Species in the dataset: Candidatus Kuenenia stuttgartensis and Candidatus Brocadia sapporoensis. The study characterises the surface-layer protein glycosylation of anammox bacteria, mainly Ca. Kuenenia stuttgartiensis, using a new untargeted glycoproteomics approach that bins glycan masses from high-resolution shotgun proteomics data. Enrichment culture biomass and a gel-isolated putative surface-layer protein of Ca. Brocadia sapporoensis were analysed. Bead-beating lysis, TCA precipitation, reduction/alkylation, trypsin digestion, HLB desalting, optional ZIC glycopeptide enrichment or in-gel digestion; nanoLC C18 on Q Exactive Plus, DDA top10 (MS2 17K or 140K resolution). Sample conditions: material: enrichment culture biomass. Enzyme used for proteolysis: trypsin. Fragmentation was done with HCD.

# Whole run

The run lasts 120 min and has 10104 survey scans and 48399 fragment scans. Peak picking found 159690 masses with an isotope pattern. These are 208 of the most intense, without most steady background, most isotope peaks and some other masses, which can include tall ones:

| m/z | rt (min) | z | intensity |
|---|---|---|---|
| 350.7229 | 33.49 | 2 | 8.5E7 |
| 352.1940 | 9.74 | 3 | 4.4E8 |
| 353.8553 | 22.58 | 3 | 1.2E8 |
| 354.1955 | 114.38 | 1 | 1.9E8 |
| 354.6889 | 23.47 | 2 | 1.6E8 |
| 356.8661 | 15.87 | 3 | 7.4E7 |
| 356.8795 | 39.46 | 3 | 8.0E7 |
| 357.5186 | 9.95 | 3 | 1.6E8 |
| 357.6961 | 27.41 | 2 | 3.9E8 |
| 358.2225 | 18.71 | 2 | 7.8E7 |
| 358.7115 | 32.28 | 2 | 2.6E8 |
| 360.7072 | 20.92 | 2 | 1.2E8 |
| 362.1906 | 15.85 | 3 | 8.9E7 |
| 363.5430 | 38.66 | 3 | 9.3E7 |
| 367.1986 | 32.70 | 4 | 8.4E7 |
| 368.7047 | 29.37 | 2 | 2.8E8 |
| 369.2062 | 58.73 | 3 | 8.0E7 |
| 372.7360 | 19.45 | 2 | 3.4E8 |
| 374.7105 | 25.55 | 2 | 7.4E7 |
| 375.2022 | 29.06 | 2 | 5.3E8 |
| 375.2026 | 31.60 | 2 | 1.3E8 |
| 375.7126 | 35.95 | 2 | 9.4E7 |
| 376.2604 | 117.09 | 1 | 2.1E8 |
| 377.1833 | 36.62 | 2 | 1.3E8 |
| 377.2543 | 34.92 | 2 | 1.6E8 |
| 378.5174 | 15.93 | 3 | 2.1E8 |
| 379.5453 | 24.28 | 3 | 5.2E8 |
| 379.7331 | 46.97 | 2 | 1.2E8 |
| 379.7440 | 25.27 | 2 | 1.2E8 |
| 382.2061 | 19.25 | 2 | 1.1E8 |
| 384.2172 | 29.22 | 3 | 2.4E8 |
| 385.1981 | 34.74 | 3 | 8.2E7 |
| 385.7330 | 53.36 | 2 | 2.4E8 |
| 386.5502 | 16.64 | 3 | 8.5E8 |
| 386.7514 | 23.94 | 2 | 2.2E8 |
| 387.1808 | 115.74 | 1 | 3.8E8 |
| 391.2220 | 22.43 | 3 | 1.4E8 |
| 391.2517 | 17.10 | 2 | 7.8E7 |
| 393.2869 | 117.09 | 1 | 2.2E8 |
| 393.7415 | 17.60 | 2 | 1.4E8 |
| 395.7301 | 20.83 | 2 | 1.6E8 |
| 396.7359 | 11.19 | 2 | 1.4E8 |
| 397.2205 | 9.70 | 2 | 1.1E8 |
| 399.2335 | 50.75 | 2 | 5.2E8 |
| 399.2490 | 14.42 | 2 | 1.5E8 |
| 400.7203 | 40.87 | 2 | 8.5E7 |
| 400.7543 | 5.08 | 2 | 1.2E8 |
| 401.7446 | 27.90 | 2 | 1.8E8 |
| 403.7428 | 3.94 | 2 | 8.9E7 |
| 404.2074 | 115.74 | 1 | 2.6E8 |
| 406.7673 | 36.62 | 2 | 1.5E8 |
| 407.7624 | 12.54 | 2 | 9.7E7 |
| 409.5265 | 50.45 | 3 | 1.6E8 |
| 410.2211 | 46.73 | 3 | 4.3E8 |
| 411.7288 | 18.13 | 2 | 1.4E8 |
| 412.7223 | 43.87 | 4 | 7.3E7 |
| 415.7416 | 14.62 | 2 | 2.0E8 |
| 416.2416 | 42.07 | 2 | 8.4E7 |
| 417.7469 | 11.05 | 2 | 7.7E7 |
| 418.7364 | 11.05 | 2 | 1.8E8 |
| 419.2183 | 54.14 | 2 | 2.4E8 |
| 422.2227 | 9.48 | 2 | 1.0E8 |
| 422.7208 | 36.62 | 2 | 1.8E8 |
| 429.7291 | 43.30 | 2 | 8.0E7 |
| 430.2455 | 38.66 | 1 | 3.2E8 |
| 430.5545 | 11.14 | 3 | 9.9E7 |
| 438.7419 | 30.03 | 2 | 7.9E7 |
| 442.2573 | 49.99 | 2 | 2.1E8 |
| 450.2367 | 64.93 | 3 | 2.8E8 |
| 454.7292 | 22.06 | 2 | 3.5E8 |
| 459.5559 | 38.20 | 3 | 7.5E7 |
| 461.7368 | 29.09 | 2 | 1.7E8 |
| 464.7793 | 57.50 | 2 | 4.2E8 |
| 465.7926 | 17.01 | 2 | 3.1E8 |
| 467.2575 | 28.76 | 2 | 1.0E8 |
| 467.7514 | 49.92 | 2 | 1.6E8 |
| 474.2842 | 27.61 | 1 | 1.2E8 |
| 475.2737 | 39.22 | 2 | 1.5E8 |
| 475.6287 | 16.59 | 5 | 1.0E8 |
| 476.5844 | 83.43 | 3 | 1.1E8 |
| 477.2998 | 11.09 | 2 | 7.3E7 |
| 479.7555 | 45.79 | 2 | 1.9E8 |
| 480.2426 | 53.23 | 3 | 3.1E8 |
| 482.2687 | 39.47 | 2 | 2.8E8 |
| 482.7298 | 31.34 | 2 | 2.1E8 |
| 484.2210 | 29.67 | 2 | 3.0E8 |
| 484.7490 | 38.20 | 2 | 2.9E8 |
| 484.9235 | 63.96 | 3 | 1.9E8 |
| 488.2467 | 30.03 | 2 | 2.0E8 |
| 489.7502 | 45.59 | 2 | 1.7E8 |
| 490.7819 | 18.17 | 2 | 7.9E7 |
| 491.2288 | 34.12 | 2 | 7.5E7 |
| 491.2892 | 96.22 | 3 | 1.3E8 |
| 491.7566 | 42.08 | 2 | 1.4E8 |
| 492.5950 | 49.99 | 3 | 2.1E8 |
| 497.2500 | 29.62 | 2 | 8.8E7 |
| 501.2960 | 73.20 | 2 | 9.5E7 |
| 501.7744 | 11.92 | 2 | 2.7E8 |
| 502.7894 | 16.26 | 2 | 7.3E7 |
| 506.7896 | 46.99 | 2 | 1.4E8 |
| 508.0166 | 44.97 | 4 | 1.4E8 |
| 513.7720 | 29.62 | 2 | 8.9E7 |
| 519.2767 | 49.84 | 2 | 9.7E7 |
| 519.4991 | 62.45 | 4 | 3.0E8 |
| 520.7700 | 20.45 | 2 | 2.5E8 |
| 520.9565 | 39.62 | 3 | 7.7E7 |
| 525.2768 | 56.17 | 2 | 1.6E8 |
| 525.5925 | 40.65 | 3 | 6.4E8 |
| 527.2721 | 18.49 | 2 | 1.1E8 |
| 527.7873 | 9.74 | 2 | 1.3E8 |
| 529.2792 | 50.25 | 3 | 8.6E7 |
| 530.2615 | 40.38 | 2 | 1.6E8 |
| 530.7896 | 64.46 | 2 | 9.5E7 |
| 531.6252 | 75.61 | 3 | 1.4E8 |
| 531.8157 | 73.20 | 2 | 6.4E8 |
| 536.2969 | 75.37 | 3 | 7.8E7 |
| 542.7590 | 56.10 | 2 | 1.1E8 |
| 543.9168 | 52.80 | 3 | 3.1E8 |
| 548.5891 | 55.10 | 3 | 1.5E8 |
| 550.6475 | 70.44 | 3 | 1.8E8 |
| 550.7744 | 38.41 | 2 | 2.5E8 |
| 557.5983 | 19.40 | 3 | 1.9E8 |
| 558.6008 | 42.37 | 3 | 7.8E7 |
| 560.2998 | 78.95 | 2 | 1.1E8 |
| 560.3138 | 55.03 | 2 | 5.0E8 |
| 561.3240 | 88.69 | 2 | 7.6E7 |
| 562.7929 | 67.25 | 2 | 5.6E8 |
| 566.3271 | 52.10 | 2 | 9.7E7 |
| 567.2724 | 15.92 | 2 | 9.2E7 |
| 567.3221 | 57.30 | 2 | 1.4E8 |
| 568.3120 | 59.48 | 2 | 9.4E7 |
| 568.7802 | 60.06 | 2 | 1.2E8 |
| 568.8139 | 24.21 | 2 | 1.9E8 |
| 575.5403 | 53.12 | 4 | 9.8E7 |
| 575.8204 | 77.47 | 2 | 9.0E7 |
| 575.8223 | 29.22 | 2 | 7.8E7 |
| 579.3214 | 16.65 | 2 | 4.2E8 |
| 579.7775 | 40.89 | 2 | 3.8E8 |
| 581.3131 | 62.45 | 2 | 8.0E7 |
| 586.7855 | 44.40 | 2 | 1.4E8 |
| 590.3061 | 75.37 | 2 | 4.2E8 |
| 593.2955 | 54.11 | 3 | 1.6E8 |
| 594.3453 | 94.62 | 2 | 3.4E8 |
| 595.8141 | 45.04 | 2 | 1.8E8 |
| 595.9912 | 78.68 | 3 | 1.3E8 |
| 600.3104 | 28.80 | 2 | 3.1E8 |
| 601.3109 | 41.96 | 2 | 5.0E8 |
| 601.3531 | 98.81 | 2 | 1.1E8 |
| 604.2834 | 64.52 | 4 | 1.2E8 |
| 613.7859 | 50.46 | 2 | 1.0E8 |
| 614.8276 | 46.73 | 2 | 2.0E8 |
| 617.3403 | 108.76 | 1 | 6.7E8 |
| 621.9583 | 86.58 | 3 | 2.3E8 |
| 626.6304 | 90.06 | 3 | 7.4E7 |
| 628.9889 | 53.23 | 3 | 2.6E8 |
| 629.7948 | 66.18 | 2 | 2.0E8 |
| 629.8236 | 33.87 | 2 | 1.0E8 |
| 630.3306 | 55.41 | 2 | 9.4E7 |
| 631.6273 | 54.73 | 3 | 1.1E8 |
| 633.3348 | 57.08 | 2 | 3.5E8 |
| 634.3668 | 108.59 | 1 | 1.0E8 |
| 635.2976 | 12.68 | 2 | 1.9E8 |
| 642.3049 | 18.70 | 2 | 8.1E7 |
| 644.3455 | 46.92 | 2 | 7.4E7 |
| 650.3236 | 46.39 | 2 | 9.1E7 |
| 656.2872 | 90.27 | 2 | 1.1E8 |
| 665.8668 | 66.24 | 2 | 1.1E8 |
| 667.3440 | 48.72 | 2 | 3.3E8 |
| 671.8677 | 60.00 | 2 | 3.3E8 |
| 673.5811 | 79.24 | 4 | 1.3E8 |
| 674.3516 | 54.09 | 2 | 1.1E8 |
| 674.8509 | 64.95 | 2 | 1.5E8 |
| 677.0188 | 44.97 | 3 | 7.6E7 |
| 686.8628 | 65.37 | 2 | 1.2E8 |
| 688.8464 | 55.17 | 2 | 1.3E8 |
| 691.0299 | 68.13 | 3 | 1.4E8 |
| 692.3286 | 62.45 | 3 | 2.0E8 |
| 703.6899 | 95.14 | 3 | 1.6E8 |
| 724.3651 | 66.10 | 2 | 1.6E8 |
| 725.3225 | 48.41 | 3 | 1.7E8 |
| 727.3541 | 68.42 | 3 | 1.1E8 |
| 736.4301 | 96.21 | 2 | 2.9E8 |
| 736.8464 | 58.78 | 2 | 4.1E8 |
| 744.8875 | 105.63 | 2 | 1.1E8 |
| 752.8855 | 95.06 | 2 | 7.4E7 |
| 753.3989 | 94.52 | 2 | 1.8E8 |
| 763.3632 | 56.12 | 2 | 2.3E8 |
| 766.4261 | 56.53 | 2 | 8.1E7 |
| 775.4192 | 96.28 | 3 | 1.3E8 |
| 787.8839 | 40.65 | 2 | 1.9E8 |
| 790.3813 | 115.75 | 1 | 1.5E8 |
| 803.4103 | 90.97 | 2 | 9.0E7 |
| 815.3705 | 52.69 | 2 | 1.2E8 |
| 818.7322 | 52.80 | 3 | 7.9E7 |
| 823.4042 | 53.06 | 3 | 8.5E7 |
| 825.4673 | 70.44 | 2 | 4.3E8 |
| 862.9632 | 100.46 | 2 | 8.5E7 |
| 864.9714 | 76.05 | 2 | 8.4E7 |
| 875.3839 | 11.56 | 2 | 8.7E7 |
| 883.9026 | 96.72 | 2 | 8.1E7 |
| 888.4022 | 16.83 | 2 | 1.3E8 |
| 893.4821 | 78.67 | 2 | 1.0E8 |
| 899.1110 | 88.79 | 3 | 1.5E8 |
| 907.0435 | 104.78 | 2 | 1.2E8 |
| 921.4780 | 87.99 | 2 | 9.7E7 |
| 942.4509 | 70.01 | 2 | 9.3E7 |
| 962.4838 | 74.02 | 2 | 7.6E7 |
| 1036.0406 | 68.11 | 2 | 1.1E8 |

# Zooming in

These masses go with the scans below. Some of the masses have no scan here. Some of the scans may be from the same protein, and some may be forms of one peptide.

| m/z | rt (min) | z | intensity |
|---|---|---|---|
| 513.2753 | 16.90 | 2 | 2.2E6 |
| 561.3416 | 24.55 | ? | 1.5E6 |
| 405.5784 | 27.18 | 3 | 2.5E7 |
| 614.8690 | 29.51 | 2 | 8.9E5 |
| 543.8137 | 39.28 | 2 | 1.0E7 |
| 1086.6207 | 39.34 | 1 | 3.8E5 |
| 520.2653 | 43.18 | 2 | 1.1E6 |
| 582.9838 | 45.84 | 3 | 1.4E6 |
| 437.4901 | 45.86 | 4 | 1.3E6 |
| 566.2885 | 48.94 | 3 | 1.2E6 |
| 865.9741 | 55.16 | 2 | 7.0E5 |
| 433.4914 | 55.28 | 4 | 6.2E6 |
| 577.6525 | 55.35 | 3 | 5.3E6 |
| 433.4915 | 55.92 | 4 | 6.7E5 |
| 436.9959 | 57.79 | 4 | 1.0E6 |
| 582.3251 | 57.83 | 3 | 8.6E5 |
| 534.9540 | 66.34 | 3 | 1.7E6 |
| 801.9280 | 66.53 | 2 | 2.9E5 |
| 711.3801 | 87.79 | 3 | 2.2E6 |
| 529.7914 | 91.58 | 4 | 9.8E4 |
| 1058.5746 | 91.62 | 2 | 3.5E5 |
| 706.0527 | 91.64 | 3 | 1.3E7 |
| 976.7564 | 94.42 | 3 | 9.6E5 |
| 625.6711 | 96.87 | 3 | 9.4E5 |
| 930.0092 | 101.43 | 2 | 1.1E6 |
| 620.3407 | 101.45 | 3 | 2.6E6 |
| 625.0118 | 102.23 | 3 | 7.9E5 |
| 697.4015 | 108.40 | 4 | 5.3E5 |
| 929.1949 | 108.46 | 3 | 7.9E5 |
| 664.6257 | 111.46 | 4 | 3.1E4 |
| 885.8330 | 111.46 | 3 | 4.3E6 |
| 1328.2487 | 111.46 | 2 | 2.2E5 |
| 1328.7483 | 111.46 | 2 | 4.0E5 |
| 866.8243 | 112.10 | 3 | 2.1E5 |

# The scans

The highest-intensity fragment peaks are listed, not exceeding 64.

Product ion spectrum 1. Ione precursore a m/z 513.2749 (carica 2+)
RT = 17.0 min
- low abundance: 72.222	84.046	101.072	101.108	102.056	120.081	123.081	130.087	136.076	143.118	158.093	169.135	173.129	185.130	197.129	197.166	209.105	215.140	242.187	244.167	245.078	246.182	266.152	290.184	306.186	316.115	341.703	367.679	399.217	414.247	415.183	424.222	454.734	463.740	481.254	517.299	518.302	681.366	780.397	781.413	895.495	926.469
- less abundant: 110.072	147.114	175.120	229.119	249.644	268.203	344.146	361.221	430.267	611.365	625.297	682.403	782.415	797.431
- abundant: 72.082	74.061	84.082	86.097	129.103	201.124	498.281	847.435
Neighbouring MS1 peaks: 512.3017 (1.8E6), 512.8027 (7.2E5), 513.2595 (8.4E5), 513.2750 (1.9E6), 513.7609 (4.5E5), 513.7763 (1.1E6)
Rank 1: no confident match

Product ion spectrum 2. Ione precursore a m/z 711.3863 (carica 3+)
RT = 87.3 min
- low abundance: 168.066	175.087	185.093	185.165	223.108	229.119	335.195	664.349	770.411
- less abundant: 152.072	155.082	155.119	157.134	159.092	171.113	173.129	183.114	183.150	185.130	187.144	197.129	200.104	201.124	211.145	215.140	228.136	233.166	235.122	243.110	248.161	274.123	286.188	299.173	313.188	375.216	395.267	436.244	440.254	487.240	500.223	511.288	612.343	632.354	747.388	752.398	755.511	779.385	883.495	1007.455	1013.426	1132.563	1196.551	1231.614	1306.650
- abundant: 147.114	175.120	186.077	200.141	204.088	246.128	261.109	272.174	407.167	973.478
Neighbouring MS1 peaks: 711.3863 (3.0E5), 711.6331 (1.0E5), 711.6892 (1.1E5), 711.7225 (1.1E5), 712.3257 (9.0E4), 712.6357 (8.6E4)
Rank 1: LAGGIAQILVGAATESEM[+15.9949]KEK, probability 60%
Protein: Chaperonin GroEL (groEL_3, A0A2C9CFG1, Kuenenia stuttgartiensis), if the peptide is right
Annotated peaks: 147.114 (y1), 752.398 (y14-18^2), 157.134 (a2), 185.130 (b2), 1196.551 (y11), 299.173 (b4), 1231.614 (y12-64)

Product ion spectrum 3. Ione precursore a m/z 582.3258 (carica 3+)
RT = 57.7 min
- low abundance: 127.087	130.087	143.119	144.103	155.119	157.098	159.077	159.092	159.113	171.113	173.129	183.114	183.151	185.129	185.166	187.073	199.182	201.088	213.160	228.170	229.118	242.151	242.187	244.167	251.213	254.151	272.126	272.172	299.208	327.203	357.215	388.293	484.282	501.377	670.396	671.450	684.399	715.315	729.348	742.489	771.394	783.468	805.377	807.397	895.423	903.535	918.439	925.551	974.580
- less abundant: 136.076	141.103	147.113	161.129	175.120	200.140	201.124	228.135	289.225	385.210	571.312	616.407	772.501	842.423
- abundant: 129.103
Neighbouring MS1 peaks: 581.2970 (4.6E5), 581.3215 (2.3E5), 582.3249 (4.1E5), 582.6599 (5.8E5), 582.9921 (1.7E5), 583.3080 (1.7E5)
Rank 1: LKLDGDEAMGVDIVK[+14.0157]K, probability 90%
Protein: Chaperonin GroEL (groEL_3, A0A2C9CFG1, Kuenenia stuttgartiensis)
Annotated peaks: 129.103 (y1-18), 772.501 (y7), 289.225 (y2), 842.423 (b8), 147.113 (y1), 616.407 (y5), 385.210 (internal GVDI), 130.087 (y1-17), 903.535 (y8), 388.293 (y3), 242.187 (b2), 272.126 (internal GVD), 771.394 (b7), 357.215 (internal KLD), 974.580 (y9), 501.377 (y4)

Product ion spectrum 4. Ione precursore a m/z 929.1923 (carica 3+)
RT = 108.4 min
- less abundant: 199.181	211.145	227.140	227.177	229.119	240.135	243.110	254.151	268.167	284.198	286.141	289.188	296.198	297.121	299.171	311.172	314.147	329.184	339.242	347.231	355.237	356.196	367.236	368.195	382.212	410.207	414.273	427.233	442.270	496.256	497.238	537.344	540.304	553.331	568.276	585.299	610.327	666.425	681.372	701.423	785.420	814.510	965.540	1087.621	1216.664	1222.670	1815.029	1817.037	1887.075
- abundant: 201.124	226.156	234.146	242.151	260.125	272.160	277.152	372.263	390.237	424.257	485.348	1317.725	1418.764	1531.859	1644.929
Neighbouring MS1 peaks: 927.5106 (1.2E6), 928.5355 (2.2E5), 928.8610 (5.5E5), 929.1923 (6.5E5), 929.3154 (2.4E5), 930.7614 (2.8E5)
Rank 1: SALQNAISIAGILLTTEC[+57.0215]IITDIPKK as its M+2 isotope, probability 98%
Protein: Chaperonin GroEL (groEL_3, A0A2C9CFG1, Kuenenia stuttgartiensis)
Annotated peaks: 372.263 (y3), 242.151 (internal IAG), 1418.764 (y12), 485.348 (y4), 272.160 (b3), 1531.859 (y13), 1317.725 (y11), 1644.929 (y14), 814.510 (y7), 497.238 (b5-17), 585.299 (b6), 1087.621 (y9), 701.423 (y6), 1216.664 (y10), 568.276 (b6-17), 299.171 (internal NAI), 382.212 (b4-18), 314.147 (internal QNA), 329.184 (internal SIAG), 254.151 (b3-18), 1815.029 (y16), 427.233 (internal ALQN), 496.256 (b5-18), 356.196 (internal LQN), 355.237 (y3-17), 284.198 (internal GIL), 681.372 (b7-17), 785.420 (b8), 339.242 (internal IPK)

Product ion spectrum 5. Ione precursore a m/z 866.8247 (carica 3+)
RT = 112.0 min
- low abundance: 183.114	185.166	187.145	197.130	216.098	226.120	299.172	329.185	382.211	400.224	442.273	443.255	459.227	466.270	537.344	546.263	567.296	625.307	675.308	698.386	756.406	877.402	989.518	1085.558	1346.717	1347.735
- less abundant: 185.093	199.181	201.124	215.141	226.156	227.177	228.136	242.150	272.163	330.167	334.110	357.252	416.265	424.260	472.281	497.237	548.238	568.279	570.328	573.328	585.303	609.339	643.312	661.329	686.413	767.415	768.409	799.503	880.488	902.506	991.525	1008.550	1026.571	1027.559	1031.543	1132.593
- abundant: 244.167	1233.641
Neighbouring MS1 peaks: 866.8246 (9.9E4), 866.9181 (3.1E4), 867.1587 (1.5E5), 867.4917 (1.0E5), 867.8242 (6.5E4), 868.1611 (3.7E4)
Rank 1: SALQNAISIAGILLTTECIITDIPK, probability 98%
Protein: Chaperonin GroEL (groEL_3, A0A2C9CFG1, Kuenenia stuttgartiensis)
Annotated peaks: 244.167 (y2), 1233.641 (y11), 242.150 (internal LQ), 1026.571 (b11), 767.415 (b8-18), 1132.593 (y10), 585.303 (b6), 357.252 (y3), 573.328 (y5), 199.181 (internal IL-28), 902.506 (y8), 1008.550 (b11-18), 1031.543 (y9), 686.413 (y6), 472.281 (y4), 201.124 (internal IS), 227.177 (internal IL), 880.488 (b9-18), 568.279 (b6-17), 226.156 (y2-18), 497.237 (b5-17), 272.163 (b3), 334.110 (internal TEC), 330.167 (internal ITD), 215.141 (internal LT), 768.409 (b8-17), 799.503 (y7), 329.185 (internal SIAG), 698.386 (b7), 299.172 (internal NAI), 187.145 (internal LT-28), 459.227 (internal ECII), 400.224 (b4), 197.130 (internal LT-18), 567.296 (b6-18), 382.211 (b4-18), 183.114 (internal IS-18), 1346.717 (y12), 443.255 (internal IITD)

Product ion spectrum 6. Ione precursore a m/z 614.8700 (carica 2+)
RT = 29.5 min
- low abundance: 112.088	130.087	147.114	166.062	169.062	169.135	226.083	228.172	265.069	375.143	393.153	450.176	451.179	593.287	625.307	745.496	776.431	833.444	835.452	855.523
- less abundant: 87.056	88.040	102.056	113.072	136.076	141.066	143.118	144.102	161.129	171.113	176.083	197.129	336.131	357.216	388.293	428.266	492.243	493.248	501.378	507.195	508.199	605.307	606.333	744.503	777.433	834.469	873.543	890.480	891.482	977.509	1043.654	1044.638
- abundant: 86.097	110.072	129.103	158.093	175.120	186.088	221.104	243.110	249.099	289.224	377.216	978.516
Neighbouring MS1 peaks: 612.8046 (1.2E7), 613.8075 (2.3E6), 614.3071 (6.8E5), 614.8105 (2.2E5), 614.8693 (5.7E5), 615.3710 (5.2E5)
Rank 1: NAGLEGSVIVK[+14.0157]K, probability 75% / NAGLEGSVIVKK[+14.0157], probability 15%
Positional isomers that this scan does not fully resolve.
Protein: Chaperonin GroEL (groEL_3, A0A2C9CFG1, Kuenenia stuttgartiensis)
Annotated peaks for the first candidate: 186.088 (b2), 129.103 (y1-18), 86.097 (imm. L/I), 158.093 (a2), 243.110 (b3), 289.224 (y2), 873.543 (y8), 744.503 (y7), 1043.654 (y10), 388.293 (y3), 428.266 (y8-18^2), 102.056 (imm. E), 87.056 (a1), 357.216 (internal GSVI), 501.378 (y4), 147.114 (y1), 169.062 (b2-17), 226.083 (b3-17), 130.087 (y1-17)

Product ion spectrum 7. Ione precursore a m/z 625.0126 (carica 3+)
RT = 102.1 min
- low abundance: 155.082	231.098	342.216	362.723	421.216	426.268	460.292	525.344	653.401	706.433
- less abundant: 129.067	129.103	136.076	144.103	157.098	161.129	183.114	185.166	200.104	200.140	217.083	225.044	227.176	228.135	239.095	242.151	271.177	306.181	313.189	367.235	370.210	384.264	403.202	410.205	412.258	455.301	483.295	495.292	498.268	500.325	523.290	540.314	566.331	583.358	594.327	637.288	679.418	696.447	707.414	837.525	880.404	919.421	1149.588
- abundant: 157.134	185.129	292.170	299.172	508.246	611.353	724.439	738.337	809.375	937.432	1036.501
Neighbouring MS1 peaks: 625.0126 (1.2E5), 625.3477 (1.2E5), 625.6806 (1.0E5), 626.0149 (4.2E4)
Rank 1: no peptide assigned

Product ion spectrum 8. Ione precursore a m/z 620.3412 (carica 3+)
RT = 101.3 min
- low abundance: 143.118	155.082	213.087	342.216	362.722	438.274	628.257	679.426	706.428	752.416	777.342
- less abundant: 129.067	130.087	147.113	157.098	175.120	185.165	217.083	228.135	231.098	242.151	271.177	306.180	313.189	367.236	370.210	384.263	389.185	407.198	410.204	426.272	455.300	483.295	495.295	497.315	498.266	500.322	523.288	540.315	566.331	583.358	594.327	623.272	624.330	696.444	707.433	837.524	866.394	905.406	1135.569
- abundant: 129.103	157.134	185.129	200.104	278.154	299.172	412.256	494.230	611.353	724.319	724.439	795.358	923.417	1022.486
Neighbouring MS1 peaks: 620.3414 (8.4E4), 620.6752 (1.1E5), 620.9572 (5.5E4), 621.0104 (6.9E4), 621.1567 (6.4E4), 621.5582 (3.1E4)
Rank 1: LAGGIAQILVGAATESEMK, probability 99%
Protein: Chaperonin GroEL (groEL_3, A0A2C9CFG1, Kuenenia stuttgartiensis)
Annotated peaks: 923.417 (y9), 611.353 (b7), 724.439 (b8), 494.230 (y4), 724.319 (y6), 1022.486 (y10), 299.172 (b4), 278.154 (y2), 157.134 (a2), 795.358 (y7), 200.104 (internal AQ), 185.129 (b2), 412.256 (b5), 129.103 (y1-18), 623.272 (y5), 384.263 (a5), 313.189 (internal IAQ), 228.135 (internal GGI), 483.295 (b6), 594.327 (b7-17), 866.394 (y8), 271.177 (a4), 370.210 (internal GIAQ), 147.113 (y1), 389.185 (y3-18), 242.151 (b3), 583.358 (a7), 905.406 (y9-18), 837.524 (b9), 157.098 (internal VG), 455.300 (a6), 696.444 (a8), 129.067 (internal AG), 217.083 (internal ES), 1135.569 (y11), 130.087 (y1-17), 407.198 (y3), 426.272 (internal IAQI), 231.098 (internal TE), 777.342 (y7-18), 213.087 (internal TE-18), 706.428 (b8-18)

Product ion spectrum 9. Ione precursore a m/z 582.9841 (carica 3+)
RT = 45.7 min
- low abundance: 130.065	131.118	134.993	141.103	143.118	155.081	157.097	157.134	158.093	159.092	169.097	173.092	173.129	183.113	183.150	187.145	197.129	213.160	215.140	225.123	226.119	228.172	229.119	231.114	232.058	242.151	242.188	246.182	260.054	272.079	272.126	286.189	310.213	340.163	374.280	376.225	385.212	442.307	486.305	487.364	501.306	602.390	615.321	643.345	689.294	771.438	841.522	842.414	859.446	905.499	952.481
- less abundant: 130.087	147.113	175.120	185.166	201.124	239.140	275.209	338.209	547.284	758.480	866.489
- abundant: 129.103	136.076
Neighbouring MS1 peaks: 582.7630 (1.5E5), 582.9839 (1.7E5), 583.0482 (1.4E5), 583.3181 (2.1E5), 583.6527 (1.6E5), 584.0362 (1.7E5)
Relative to scan 3, the neutral mass is about 1.97 Da heavier. Shared peaks include that scan's b2, b8 and y1. Shifted by that mass: that scan's y8 to 905.499.
Rank 1: LKLDGDEAM[+15.9949]GVDIVKK, probability 99%
Protein: Chaperonin GroEL (groEL_3, A0A2C9CFG1, Kuenenia stuttgartiensis)
Annotated peaks: 129.103 (y1-18), 147.113 (y1), 130.087 (y1-17), 275.209 (y2), 758.480 (y7), 602.390 (y5), 242.188 (b2), 905.499 (y8), 842.414 (b8), 374.280 (y3), 841.522 (y8-64), 487.364 (y4)

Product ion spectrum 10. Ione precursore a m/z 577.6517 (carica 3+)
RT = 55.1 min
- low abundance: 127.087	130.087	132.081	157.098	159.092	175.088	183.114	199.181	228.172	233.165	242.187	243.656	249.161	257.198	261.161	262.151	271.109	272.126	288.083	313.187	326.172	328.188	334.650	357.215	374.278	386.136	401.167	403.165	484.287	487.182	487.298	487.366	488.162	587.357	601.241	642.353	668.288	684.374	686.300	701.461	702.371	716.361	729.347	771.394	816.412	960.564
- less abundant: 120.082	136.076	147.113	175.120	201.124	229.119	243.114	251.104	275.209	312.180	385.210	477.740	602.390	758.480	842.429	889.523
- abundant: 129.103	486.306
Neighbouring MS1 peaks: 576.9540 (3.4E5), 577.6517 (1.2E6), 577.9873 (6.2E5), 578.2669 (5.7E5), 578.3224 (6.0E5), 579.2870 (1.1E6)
Against scan 3, this peptide measures about 14.02 Da lighter. Shared peaks include scan 3's b2, b7, b8 and y1. Shifted by that mass: that scan's y2 to 275.209, y3 to 374.278, y4 to 487.366, y5 to 602.390, y7 to 758.480.
Rank 1: LKLDGDEAMGVDIVKK, probability 99%
Protein: Chaperonin GroEL (groEL_3, A0A2C9CFG1, Kuenenia stuttgartiensis)
Annotated peaks: 129.103 (y1-18), 758.480 (y7), 275.209 (y2), 602.390 (y5), 147.113 (y1), 842.429 (b8), 385.210 (internal GVDI), 889.523 (y8), 272.126 (internal GVD), 130.087 (y1-17), 374.278 (y3), 771.394 (b7), 242.187 (b2), 487.366 (y4), 357.215 (internal KLD), 642.353 (b6), 328.188 (internal VDI), 960.564 (y9), 288.083 (internal DGD), 701.461 (y6), 257.198 (y2-18), 401.167 (internal LDGD), 403.165 (internal MGVD)

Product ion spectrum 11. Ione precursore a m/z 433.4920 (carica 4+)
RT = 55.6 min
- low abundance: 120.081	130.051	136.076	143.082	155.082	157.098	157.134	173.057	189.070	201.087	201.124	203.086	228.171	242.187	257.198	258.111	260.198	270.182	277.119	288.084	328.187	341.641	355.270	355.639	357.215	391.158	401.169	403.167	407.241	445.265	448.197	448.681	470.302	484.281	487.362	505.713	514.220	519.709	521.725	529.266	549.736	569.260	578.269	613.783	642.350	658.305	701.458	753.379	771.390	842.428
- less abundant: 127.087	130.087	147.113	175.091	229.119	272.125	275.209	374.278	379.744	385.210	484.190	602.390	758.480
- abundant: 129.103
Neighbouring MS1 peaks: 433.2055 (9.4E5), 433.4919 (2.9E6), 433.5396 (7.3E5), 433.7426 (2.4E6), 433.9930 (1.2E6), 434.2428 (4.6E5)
The same neutral mass as scan 10, in a different charge state. The peaks in common include that scan's b8, y1, y2, y3, y4, y5, y6 and y7.
Rank 1: LKLDGDEAMGVDIVKK, probability 99%
Protein: Chaperonin GroEL (groEL_3, A0A2C9CFG1, Kuenenia stuttgartiensis)
Annotated peaks: 129.103 (y1-18), 758.480 (y7), 602.390 (y5), 147.113 (y1), 130.087 (y1-17), 275.209 (y2), 385.210 (internal GVDI), 374.278 (y3), 272.125 (internal GVD), 379.744 (y7^2), 487.362 (y4), 242.187 (b2), 642.350 (b6), 357.215 (internal KLD), 445.265 (y8^2), 771.390 (b7), 701.458 (y6), 401.169 (internal LDGD), 257.198 (y2-18), 328.187 (internal VDI), 753.379 (b7-18), 288.084 (internal DGD), 470.302 (b4), 842.428 (b8), 403.167 (internal MGVD), 355.270 (b3)

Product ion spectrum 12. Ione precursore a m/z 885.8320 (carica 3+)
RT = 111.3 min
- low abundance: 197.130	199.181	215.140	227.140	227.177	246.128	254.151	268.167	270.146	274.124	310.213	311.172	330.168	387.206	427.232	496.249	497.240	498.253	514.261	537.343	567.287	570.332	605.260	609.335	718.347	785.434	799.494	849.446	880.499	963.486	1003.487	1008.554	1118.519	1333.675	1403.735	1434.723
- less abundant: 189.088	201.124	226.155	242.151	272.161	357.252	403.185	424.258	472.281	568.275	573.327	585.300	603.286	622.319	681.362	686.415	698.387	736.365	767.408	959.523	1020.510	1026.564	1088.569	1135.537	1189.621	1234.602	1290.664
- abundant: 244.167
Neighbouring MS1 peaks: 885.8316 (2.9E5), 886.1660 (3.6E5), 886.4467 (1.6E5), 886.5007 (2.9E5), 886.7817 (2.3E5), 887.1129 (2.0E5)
Compared with scan 5, the neutral mass is about 57.02 Da heavier. Shared peaks include scan 5's b7, b11, y2, y3, y4, y5, y6 and y7. Moved by the same mass: that scan's y8 to 959.523, y9 to 1088.569, y10 to 1189.621, y11 to 1290.664, y12 to 1403.735.
Rank 1: SALQNAISIAGILLTTEC[+57.0215]IITDIPK, probability 99%
Protein: Chaperonin GroEL (groEL_3, A0A2C9CFG1, Kuenenia stuttgartiensis)
Annotated peaks: 244.167 (y2), 573.327 (y5), 242.151 (internal LQ), 767.408 (b8-18), 1290.664 (y11), 1026.564 (b11), 959.523 (y8), 585.300 (b6), 1189.621 (y10), 357.252 (y3), 201.124 (internal IS), 568.275 (b6-17), 686.415 (y6), 1088.569 (y9), 226.155 (y2-18), 681.362 (b7-17), 698.387 (b7), 272.161 (b3), 472.281 (y4), 254.151 (b3-18), 199.181 (internal IL-28), 1008.554 (b11-18), 197.130 (internal LT-18), 880.499 (b9-18), 427.232 (internal ALQN), 215.140 (internal LT), 799.494 (y7), 274.124 (internal C[+57.0215]I), 497.240 (b5-17), 246.128 (internal C[+57.0215]I-28), 1403.735 (y12), 567.287 (b6-18), 514.261 (b5), 496.249 (b5-18), 227.177 (internal IL), 387.206 (internal C[+57.0215]II), 330.168 (internal ITD), 227.140 (y2-17)
Likely also present: TSVDINDFFAITVVDGNLNTSSTAR, 3+, precursor 886.44. Ions: 189.088 (b2), 403.185 (b4), 622.319 (y6), 736.365 (y7), 849.446 (y8), 963.486 (y9), 1020.510 (y10), 1135.537 (y11), 1234.602 (y12), 1333.675 (y13), 1434.723 (y14)

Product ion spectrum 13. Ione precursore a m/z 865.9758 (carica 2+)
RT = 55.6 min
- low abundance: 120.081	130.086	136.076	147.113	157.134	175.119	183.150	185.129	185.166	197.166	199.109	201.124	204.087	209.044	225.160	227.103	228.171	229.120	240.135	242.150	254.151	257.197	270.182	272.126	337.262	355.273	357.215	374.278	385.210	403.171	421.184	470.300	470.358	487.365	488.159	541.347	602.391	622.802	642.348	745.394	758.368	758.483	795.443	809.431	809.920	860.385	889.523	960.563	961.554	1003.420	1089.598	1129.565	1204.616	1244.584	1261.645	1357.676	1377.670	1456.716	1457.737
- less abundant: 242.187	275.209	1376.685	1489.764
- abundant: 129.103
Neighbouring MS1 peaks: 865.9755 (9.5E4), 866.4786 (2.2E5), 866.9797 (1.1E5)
The same neutral mass as scan 11, at another charge and at about the same time. Shared peaks include scan 11's b4, b6, y1, y2, y3, y4, y5 and y7.
Rank 1: LKLDGDEAMGVDIVKK, probability 99%
Protein: Chaperonin GroEL (groEL_3, A0A2C9CFG1, Kuenenia stuttgartiensis)
Annotated peaks: 129.103 (y1-18), 242.187 (b2), 275.209 (y2), 1489.764 (y14), 1376.685 (y13), 147.113 (y1), 355.273 (b3), 1261.645 (y12), 374.278 (y3), 1244.584 (b12), 385.210 (internal GVDI), 487.365 (y4), 758.483 (y7), 130.086 (y1-17), 889.523 (y8), 228.171 (internal VK), 960.563 (y9), 201.124 (internal LD-28), 470.300 (b4), 602.391 (y5), 337.262 (b3-18), 1089.598 (y10), 809.431 (y15^2), 745.394 (y14^2), 1357.676 (b13), 622.802 (b12^2), 1129.565 (b11), 257.197 (y2-18), 357.215 (internal KLD), 642.348 (b6), 272.126 (internal GVD), 225.160 (b2-17), 1204.616 (y11), 229.120 (internal LD)

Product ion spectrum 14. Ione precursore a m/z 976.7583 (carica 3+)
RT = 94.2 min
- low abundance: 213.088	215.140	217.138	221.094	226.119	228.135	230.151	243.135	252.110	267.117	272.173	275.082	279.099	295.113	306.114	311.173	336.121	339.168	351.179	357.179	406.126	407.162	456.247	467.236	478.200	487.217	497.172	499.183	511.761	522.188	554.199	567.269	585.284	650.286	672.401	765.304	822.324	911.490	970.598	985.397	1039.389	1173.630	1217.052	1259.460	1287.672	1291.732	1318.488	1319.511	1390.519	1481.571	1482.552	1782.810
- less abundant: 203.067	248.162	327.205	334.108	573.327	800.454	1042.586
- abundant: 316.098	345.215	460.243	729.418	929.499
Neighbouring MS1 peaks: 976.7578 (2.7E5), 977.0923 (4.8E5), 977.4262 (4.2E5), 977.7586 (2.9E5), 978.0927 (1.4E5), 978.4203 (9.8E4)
Rank 1: DSMYGYDADKGDYC[+57.0215]NMIEAGVIDPTK, probability 99%
Protein: Chaperonin GroEL (groEL_3, A0A2C9CFG1, Kuenenia stuttgartiensis)
Annotated peaks: 345.215 (y3), 929.499 (y9), 316.098 (b3-18), 460.243 (y4), 729.418 (y7), 800.454 (y8), 1042.586 (y10), 334.108 (b3), 573.327 (y5), 248.162 (y2), 327.205 (y3-18), 203.067 (b2), 267.117 (internal MY-28), 336.121 (internal GYD), 911.490 (y9-18), 1318.488 (b12), 1173.630 (y11), 275.082 (internal C[+57.0215]N), 499.183 (internal YGYD), 672.401 (y6), 1287.672 (y12), 221.094 (internal YG), 243.135 (internal IE), 306.114 (a3), 228.135 (internal AGV), 357.179 (internal EAGV), 1481.571 (b13), 215.140 (internal IE-28), 497.172 (b4), 230.151 (y2-18), 295.113 (internal MY), 1782.810 (y16), 406.126 (internal C[+57.0215]NM), 456.247 (y9-18^2), 554.199 (b5), 213.088 (internal DP), 279.099 (internal YD)

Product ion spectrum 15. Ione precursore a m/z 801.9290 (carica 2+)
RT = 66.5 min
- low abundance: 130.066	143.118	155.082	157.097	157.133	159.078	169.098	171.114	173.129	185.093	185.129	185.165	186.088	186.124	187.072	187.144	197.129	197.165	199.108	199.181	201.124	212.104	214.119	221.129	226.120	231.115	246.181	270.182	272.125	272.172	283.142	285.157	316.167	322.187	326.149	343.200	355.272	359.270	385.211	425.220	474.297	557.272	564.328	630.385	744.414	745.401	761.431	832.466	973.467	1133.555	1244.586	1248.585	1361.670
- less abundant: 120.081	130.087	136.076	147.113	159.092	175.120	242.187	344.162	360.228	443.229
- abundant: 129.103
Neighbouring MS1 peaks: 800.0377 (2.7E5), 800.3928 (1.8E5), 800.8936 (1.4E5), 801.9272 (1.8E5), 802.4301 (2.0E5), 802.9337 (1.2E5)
Compared with scan 10, this peptide measures about 128.09 Da lighter. Shared peaks include scan 10's b2 and y1. Shifted by that mass: scan 10's y3 to 246.181 (y2 here), y4 to 359.270 (y3 here), y5 to 474.297 (y4 here), y7 to 630.385 (y6 here), y8 to 761.431 (y7 here).
Rank 1: LKLDGDEAMGVDIVK, probability 99%
Protein: Chaperonin GroEL (groEL_3, A0A2C9CFG1, Kuenenia stuttgartiensis)
Annotated peaks: 129.103 (y1-18), 147.113 (y1), 242.187 (b2), 130.087 (y1-17), 246.181 (y2), 1361.670 (y13), 1248.585 (y12), 355.272 (b3), 1133.555 (y11), 630.385 (y6), 1244.586 (b12), 474.297 (y4), 973.467 (b9), 832.466 (y8), 359.270 (y3), 761.431 (y7), 385.211 (internal GVDI), 272.125 (internal GVD)

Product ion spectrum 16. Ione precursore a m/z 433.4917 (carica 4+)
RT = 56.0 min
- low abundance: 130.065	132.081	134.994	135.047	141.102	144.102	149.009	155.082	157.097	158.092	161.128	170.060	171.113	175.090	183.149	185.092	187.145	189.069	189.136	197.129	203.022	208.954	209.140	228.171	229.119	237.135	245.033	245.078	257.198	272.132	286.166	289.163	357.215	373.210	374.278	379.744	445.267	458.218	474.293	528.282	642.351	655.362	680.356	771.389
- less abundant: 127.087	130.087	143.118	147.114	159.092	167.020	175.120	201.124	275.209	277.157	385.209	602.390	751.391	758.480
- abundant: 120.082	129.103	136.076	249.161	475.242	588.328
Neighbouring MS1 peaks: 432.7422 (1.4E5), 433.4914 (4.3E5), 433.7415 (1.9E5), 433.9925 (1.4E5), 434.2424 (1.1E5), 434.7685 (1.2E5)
Same neutral mass as scan 13, in a different charge state and at about the same time. Recurring here: that scan's b6, y1, y2, y3, y5 and y7.
Rank 1: LKLDGDEAMGVDIVKK, probability 90%
Protein: Chaperonin GroEL (groEL_3, A0A2C9CFG1, Kuenenia stuttgartiensis)
Annotated peaks: 129.103 (y1-18), 147.114 (y1), 758.480 (y7), 602.390 (y5), 130.087 (y1-17), 275.209 (y2), 379.744 (y7^2), 374.278 (y3), 642.351 (b6), 257.198 (y2-18), 445.267 (y8^2), 771.389 (b7)

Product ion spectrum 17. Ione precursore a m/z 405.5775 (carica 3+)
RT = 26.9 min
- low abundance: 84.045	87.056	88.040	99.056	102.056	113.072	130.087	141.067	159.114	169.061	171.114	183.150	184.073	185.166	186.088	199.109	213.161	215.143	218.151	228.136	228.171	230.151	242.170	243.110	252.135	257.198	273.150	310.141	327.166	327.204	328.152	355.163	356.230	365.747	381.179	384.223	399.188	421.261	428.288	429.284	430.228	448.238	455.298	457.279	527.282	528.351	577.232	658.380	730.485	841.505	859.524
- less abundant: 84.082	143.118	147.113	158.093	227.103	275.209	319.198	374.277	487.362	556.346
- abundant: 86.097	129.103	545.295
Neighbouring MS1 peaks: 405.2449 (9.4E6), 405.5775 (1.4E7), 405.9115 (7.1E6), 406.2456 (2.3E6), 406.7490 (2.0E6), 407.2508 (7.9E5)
Rank 1: NAGLEGSVIVKK, probability 99%
Protein: Chaperonin GroEL (groEL_3, A0A2C9CFG1, Kuenenia stuttgartiensis)
Annotated peaks: 86.097 (imm. L/I), 129.103 (y1-18), 84.082 (imm. K-17), 147.113 (y1), 158.093 (a2), 374.277 (y3), 487.362 (y4), 275.209 (y2), 186.088 (b2), 130.087 (y1-17), 87.056 (a1), 102.056 (imm. E), 730.485 (y7), 421.261 (y8-18^2), 859.524 (y8), 365.747 (y7^2), 257.198 (y2-18), 243.110 (b3), 84.045 (imm. E-18), 169.061 (b2-17)
Likely also present: TKGGIVLPETAK, 3+, precursor 405.24. Ions: 218.151 (y2), 230.151 (b2), 319.198 (y3), 448.238 (y4), 457.279 (b5), 545.295 (y5), 556.346 (b6), 658.380 (y6)

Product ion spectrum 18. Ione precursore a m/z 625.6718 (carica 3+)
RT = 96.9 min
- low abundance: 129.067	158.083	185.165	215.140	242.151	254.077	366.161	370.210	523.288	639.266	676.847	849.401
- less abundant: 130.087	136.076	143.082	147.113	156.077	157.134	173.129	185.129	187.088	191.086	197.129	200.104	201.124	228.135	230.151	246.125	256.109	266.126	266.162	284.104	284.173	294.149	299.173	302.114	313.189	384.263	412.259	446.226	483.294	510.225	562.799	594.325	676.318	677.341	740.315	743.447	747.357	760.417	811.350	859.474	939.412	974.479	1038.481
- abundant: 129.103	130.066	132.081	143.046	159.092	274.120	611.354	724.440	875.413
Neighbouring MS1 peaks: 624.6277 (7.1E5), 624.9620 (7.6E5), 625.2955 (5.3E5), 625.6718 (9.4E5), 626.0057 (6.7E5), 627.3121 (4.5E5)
Compared with scan 8, the neutral mass is about 15.99 Da heavier. Shared peaks include scan 8's b2, b3, b4, b5, b6, b7, b8 and y1. Moved by the same mass: that scan's y2 to 294.149, y4 to 510.225, y5 to 639.266, y6 to 740.315, y7 to 811.350.
Rank 1: LAGGIAQILVGAATESEM[+15.9949]K, probability 99%
Protein: Chaperonin GroEL (groEL_3, A0A2C9CFG1, Kuenenia stuttgartiensis)
Annotated peaks: 129.103 (y1-18), 611.354 (b7), 724.440 (b8), 875.413 (y9-64), 939.412 (y9), 157.134 (a2), 299.173 (b4), 510.225 (y4), 294.149 (y2), 147.113 (y1), 676.318 (y6-64), 185.129 (b2), 740.315 (y6), 446.226 (y4-64), 747.357 (y7-64), 130.087 (y1-17), 200.104 (internal GAA), 412.259 (b5), 228.135 (internal GGI), 1038.481 (y10), 313.189 (internal IAQ), 974.479 (y10-64), 230.151 (y2-64), 594.325 (b7-17), 384.263 (a5), 483.294 (b6), 811.350 (y7), 639.266 (y5), 370.210 (internal GIAQ), 242.151 (b3)

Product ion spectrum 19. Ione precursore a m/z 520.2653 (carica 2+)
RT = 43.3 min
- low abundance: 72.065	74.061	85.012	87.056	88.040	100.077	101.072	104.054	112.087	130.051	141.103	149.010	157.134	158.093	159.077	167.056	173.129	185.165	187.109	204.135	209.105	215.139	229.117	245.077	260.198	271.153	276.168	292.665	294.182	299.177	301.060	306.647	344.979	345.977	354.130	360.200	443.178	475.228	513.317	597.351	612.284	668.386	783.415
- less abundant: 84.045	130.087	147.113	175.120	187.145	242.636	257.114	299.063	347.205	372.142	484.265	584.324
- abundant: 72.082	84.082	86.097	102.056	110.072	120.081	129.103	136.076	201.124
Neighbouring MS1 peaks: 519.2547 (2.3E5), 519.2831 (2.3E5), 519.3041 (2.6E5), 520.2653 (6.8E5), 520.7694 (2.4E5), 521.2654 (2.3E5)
Rank 1: [+27.9949]-VEDALHATR, probability 85%
Protein: Chaperonin GroEL (groEL_3, A0A2C9CFG1, Kuenenia stuttgartiensis)
Annotated peaks: 86.097 (imm. L/I), 110.072 (imm. H), 72.082 (imm. V), 102.056 (imm. E), 484.265 (y4), 175.120 (y1), 372.142 (b3), 347.205 (y3), 257.114 (b2), 242.636 (y4^2), 84.045 (imm. E-18), 597.351 (y5), 74.061 (imm. T), 783.415 (y7), 668.386 (y6), 100.077 (a1), 276.168 (y2), 209.105 (internal HA), 88.040 (imm. D), 443.178 (b4), 158.093 (y1-17), 229.117 (a2), 299.177 (y5^2), 245.077 (internal ED), 112.087 (imm. R-17), 354.130 (b3-18)

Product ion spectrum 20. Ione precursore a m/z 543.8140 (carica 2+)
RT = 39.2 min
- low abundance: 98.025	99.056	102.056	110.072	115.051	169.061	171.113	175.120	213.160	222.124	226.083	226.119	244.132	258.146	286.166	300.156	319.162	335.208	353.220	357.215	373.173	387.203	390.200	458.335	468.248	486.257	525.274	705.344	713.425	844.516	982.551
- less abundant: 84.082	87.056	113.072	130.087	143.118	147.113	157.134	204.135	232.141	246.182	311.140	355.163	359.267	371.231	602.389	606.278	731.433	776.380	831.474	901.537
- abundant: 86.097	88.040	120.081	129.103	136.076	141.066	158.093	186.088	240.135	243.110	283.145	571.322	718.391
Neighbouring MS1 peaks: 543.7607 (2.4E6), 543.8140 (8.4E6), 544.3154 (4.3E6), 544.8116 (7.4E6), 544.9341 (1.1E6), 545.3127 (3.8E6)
Relative to scan 17, this peptide measures about 128.10 Da lighter. Shared peaks include scan 17's b2, b3 and y1. Shifted by that mass: that scan's y3 to 246.182 (y2 here), y4 to 359.267 (y3 here), y7 to 602.389 (y6 here), y8 to 731.433 (y7 here).
Rank 1: NAGLEGSVIVK, probability 99%
Protein: Chaperonin GroEL (groEL_3, A0A2C9CFG1, Kuenenia stuttgartiensis)
Annotated peaks: 186.088 (b2), 158.093 (a2), 86.097 (imm. L/I), 129.103 (y1-18), 243.110 (b3), 147.113 (y1), 731.433 (y7), 246.182 (y2), 602.389 (y6), 84.082 (imm. K-17), 901.537 (y9), 143.118 (internal GL-28), 359.267 (y3), 87.056 (a1), 130.087 (y1-17), 171.113 (internal GL), 169.061 (b2-17), 226.083 (b3-17), 357.215 (y7-18^2), 713.425 (y7-18), 244.132 (internal GSV), 373.173 (internal EGSV), 102.056 (imm. E), 226.119 (internal GSV-18), 844.516 (y8), 213.160 (internal VI), 300.156 (internal GLE), 458.335 (y4)

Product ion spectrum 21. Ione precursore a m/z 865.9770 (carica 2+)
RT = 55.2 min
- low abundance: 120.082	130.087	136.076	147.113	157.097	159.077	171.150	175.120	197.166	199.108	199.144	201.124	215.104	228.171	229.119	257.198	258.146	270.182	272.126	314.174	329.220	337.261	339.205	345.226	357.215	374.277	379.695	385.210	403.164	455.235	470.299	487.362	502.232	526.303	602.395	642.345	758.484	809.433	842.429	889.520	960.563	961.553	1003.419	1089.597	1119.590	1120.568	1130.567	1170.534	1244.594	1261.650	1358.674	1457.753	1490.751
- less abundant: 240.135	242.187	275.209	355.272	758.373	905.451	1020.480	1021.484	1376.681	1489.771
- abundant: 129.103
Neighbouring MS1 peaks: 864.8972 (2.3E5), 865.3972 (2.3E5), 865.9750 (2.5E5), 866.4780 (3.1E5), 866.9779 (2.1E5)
The same neutral mass as scan 11, in a different charge state and at about the same time. Shared peaks include that scan's b6, b8, y1, y2, y3, y4, y5 and y7.
Rank 1: LKLDGDEAMGVDIVKK, probability 99%
Protein: Chaperonin GroEL (groEL_3, A0A2C9CFG1, Kuenenia stuttgartiensis)
Annotated peaks: 129.103 (y1-18), 275.209 (y2), 242.187 (b2), 1376.681 (y13), 1489.771 (y14), 355.272 (b3), 147.113 (y1), 1261.650 (y12), 1244.594 (b12), 374.277 (y3), 487.362 (y4), 385.210 (internal GVDI), 403.164 (internal MGVD), 602.395 (y5), 130.087 (y1-17), 960.563 (y9), 889.520 (y8), 1089.597 (y10), 470.299 (b4), 337.261 (b3-18), 758.484 (y7), 257.198 (y2-18), 357.215 (internal KLD), 809.433 (y15^2), 1358.674 (y13-18), 642.345 (b6), 842.429 (b8), 272.126 (internal GVD)

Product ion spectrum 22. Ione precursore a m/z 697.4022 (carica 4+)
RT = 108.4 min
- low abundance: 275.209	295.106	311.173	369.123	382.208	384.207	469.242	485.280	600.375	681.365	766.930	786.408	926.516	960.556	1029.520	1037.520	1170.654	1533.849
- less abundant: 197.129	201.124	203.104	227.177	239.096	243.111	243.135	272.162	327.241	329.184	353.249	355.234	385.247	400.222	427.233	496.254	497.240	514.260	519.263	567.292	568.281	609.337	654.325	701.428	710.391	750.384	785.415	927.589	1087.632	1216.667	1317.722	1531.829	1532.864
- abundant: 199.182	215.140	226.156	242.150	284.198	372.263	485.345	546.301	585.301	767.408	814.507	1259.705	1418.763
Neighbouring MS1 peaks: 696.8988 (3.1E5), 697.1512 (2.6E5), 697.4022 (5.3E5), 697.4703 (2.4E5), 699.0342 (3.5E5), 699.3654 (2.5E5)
Rank 1: SALQNAISIAGILLTTEC[+57.0215]IITDIPKK as its M+3 isotope, probability 99%
Protein: Chaperonin GroEL (groEL_3, A0A2C9CFG1, Kuenenia stuttgartiensis)
Annotated peaks: 372.263 (y3), 226.156 (internal PK), 242.150 (internal LQ), 1418.763 (y12), 215.140 (internal LT), 485.345 (y4), 814.507 (y7), 585.301 (b6), 284.198 (internal GIL), 767.408 (b8-18), 199.182 (internal IL-28), 701.428 (y6), 1317.722 (y11), 227.177 (internal IL), 272.162 (b3), 355.234 (y3-17), 514.260 (b5), 1087.632 (y9), 201.124 (internal IS), 1216.667 (y10), 927.589 (y8), 427.233 (internal ALQN), 1531.829 (y13), 568.281 (b6-17), 497.240 (b5-17), 785.415 (b8), 496.254 (b5-18), 197.129 (internal LT-18), 400.222 (b4), 203.104 (internal TT), 567.292 (b6-18), 385.247 (internal AISI), 329.184 (internal SIAG), 243.111 (internal QN), 681.365 (b7-17), 600.375 (y5), 382.208 (b4-18), 275.209 (y2)

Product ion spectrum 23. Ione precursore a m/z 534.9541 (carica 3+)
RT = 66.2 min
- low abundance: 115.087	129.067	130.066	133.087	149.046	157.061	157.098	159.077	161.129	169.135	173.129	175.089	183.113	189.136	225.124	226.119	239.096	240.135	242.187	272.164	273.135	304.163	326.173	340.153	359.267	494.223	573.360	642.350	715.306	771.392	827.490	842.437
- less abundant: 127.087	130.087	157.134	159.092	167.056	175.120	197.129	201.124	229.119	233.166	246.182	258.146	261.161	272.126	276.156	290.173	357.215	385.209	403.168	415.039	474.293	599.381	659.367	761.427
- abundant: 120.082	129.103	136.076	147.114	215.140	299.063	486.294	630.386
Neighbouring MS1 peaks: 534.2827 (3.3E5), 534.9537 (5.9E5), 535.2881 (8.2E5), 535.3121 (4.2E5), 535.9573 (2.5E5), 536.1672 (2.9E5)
Same neutral mass as scan 15, at another charge and at about the same time. Recurring here: that scan's b2, y1, y2, y3, y4, y6 and y7.
Rank 1: LKLDGDEAMGVDIVK, probability 99%
Protein: Chaperonin GroEL (groEL_3, A0A2C9CFG1, Kuenenia stuttgartiensis)
Annotated peaks: 129.103 (y1-18), 630.386 (y6), 147.114 (y1), 130.087 (y1-17), 246.182 (y2), 761.427 (y7), 474.293 (y4), 842.437 (b8), 242.187 (b2), 169.135 (b3-18^2), 642.350 (b6), 771.392 (b7), 359.267 (y3), 573.360 (y5)

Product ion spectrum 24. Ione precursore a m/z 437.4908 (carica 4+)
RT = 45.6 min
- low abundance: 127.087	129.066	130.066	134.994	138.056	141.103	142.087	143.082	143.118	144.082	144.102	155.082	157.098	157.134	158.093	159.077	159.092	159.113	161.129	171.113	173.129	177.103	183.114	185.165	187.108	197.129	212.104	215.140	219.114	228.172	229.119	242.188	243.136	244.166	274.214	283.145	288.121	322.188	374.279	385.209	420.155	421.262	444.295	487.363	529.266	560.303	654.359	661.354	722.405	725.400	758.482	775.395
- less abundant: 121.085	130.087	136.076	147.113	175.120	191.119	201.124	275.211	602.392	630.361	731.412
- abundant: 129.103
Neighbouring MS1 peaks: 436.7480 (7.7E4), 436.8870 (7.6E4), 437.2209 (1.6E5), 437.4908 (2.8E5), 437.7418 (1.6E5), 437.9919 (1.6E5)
Same neutral mass as scan 9, in a different charge state and at about the same time. The peaks in common include scan 9's b2, y1, y2, y3, y4, y5 and y7.
Rank 1: LKLDGDEAM[+15.9949]GVDIVKK, probability 90%
Protein: Chaperonin GroEL (groEL_3, A0A2C9CFG1, Kuenenia stuttgartiensis)
Annotated peaks: 129.103 (y1-18), 147.113 (y1), 130.087 (y1-17), 602.392 (y5), 275.211 (y2), 242.188 (b2), 374.279 (y3), 758.482 (y7), 487.363 (y4)

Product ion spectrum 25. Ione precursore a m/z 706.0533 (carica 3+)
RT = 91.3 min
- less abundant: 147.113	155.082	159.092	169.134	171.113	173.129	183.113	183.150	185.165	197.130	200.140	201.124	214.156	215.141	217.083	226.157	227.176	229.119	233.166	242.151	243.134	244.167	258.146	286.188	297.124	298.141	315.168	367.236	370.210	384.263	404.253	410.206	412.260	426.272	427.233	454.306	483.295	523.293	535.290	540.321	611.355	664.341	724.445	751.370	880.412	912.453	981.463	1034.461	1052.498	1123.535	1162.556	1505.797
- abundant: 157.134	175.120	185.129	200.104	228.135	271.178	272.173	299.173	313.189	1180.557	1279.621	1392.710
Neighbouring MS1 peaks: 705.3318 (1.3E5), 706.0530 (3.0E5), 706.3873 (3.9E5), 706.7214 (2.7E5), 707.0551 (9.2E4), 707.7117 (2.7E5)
Relative to scan 8, this peptide measures about 257.14 Da heavier. Recurring here: scan 8's b2, b3, b4, b5, b6, b7, b8 and y1. Shifted by that mass: that scan's y2 to 535.290 (y4 here), y3 to 664.341 (y5 here), y4 to 751.370 (y6 here), y5 to 880.412 (y7 here), y6 to 981.463 (y8 here).
Rank 1: LAGGIAQILVGAATESEMKEK, probability 99%
Protein: Chaperonin GroEL (groEL_3, A0A2C9CFG1, Kuenenia stuttgartiensis)
Annotated peaks: 1180.557 (y11), 157.134 (a2), 200.104 (internal AQ), 185.129 (b2), 299.173 (b4), 228.135 (internal GGI), 271.178 (a4), 313.189 (internal IAQ), 1279.621 (y12), 1392.710 (y13), 751.370 (y6), 384.263 (a5), 242.151 (b3), 147.113 (y1), 535.290 (y4), 1052.498 (y9), 981.463 (y8), 217.083 (internal ES), 1123.535 (y10), 426.272 (internal IAQI), 611.355 (b7), 370.210 (internal GIAQ), 258.146 (y2-18), 724.445 (b8), 412.260 (b5), 227.176 (internal IL), 214.156 (a3), 454.306 (internal QILV), 404.253 (y3), 483.295 (b6), 1162.556 (y11-18), 1505.797 (y14), 880.412 (y7), 171.113 (internal GI), 664.341 (y5)

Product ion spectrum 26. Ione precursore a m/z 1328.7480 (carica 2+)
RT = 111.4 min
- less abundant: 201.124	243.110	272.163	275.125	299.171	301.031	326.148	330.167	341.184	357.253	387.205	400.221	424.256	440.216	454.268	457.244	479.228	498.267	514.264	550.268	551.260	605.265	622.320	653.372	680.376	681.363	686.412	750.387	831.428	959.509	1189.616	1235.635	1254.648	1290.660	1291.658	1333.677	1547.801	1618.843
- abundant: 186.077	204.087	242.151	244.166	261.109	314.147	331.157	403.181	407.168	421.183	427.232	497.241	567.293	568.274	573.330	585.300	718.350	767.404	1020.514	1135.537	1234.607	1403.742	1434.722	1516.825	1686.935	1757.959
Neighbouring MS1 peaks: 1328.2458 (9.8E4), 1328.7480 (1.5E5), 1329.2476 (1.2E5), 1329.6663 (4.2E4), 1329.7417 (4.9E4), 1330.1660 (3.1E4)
Rank 1: SALQNAISIAGILLTTEC[+57.0215]IITDIPK as its M+1 isotope, probability 99%
Protein: Chaperonin GroEL (groEL_3, A0A2C9CFG1, Kuenenia stuttgartiensis)
Annotated peaks: 585.300 (b6), 244.166 (y2), 767.404 (b8-18), 242.151 (internal IAG), 568.274 (b6-17), 573.330 (y5), 1757.959 (y16), 427.232 (internal ALQN), 1686.935 (y15), 1403.742 (y12), 497.241 (b5-17), 314.147 (internal QNA), 1516.825 (y13), 567.293 (b6-18), 272.163 (b3), 681.363 (b7-17), 1291.658 (y11 M+1), 686.412 (y6), 299.171 (internal NAI), 959.509 (y8), 1290.660 (y11), 1189.616 (y10), 357.253 (y3), 330.167 (internal ITD), 400.221 (b4), 514.264 (b5), 680.376 (b7-18), 387.205 (internal C[+57.0215]II), 454.268 (y4-18)

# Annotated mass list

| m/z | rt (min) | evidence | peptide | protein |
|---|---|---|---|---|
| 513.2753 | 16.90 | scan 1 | unknown | - |
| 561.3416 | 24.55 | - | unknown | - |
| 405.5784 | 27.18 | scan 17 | NAGLEGSVIVKK | Chaperonin GroEL (A0A2C9CFG1) |
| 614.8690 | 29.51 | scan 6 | NAGLEGSVIVK[+14.0157]K (site uncertain) | Chaperonin GroEL (A0A2C9CFG1) |
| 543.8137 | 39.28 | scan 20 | NAGLEGSVIVK | Chaperonin GroEL (A0A2C9CFG1) |
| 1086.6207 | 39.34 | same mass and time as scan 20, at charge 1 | NAGLEGSVIVK | Chaperonin GroEL (A0A2C9CFG1) |
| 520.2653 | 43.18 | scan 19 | [+27.9949]-VEDALHATR | Chaperonin GroEL (A0A2C9CFG1) |
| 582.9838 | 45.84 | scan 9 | LKLDGDEAM[+15.9949]GVDIVKK | Chaperonin GroEL (A0A2C9CFG1) |
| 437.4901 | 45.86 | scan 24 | LKLDGDEAM[+15.9949]GVDIVKK | Chaperonin GroEL (A0A2C9CFG1) |
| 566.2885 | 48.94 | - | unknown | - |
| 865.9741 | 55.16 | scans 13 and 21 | LKLDGDEAMGVDIVKK | Chaperonin GroEL (A0A2C9CFG1) |
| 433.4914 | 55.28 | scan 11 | LKLDGDEAMGVDIVKK | Chaperonin GroEL (A0A2C9CFG1) |
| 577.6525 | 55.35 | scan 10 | LKLDGDEAMGVDIVKK | Chaperonin GroEL (A0A2C9CFG1) |
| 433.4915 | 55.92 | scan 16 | LKLDGDEAMGVDIVKK | Chaperonin GroEL (A0A2C9CFG1) |
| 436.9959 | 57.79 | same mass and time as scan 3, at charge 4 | LKLDGDEAMGVDIVK[+14.0157]K | Chaperonin GroEL (A0A2C9CFG1) |
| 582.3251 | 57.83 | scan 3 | LKLDGDEAMGVDIVK[+14.0157]K | Chaperonin GroEL (A0A2C9CFG1) |
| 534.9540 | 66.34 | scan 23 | LKLDGDEAMGVDIVK | Chaperonin GroEL (A0A2C9CFG1) |
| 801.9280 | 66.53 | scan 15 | LKLDGDEAMGVDIVK | Chaperonin GroEL (A0A2C9CFG1) |
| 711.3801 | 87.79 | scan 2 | LAGGIAQILVGAATESEM[+15.9949]KEK (uncertain) | Chaperonin GroEL (A0A2C9CFG1), if the peptide is right |
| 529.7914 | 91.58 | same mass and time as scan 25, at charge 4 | LAGGIAQILVGAATESEMKEK | Chaperonin GroEL (A0A2C9CFG1) |
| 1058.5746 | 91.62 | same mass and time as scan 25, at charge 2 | LAGGIAQILVGAATESEMKEK | Chaperonin GroEL (A0A2C9CFG1) |
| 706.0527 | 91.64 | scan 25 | LAGGIAQILVGAATESEMKEK | Chaperonin GroEL (A0A2C9CFG1) |
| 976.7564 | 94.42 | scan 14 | DSMYGYDADKGDYC[+57.0215]NMIEAGVIDPTK | Chaperonin GroEL (A0A2C9CFG1) |
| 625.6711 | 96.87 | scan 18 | LAGGIAQILVGAATESEM[+15.9949]K | Chaperonin GroEL (A0A2C9CFG1) |
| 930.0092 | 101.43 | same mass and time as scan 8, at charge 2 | LAGGIAQILVGAATESEMK | Chaperonin GroEL (A0A2C9CFG1) |
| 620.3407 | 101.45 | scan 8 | LAGGIAQILVGAATESEMK | Chaperonin GroEL (A0A2C9CFG1) |
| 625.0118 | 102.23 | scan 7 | unknown | - |
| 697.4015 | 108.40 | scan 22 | SALQNAISIAGILLTTEC[+57.0215]IITDIPKK as its M+3 isotope | Chaperonin GroEL (A0A2C9CFG1) |
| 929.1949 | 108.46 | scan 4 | SALQNAISIAGILLTTEC[+57.0215]IITDIPKK as its M+2 isotope | Chaperonin GroEL (A0A2C9CFG1) |
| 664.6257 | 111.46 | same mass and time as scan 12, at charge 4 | SALQNAISIAGILLTTEC[+57.0215]IITDIPK | Chaperonin GroEL (A0A2C9CFG1) |
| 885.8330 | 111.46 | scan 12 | SALQNAISIAGILLTTEC[+57.0215]IITDIPK | Chaperonin GroEL (A0A2C9CFG1) |
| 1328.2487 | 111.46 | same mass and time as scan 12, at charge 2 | SALQNAISIAGILLTTEC[+57.0215]IITDIPK | Chaperonin GroEL (A0A2C9CFG1) |
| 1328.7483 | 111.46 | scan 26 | SALQNAISIAGILLTTEC[+57.0215]IITDIPK as its M+1 isotope | Chaperonin GroEL (A0A2C9CFG1) |
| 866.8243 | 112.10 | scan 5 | SALQNAISIAGILLTTECIITDIPK | Chaperonin GroEL (A0A2C9CFG1) |

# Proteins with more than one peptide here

- Scans 3, 4, 5, 6, 8, 9, 10, 11, 12, 13, 14, 15, 16, 17, 18, 19, 20, 21, 22, 23, 24, 25 and 26: 10 peptides of Chaperonin GroEL (groEL_3, A0A2C9CFG1, Kuenenia stuttgartiensis). These scans cover residues 371-391, 395-403, 428-443, 455-466, 472-497 and 501-526 of its 556 residues. Scan 2 may belong here too.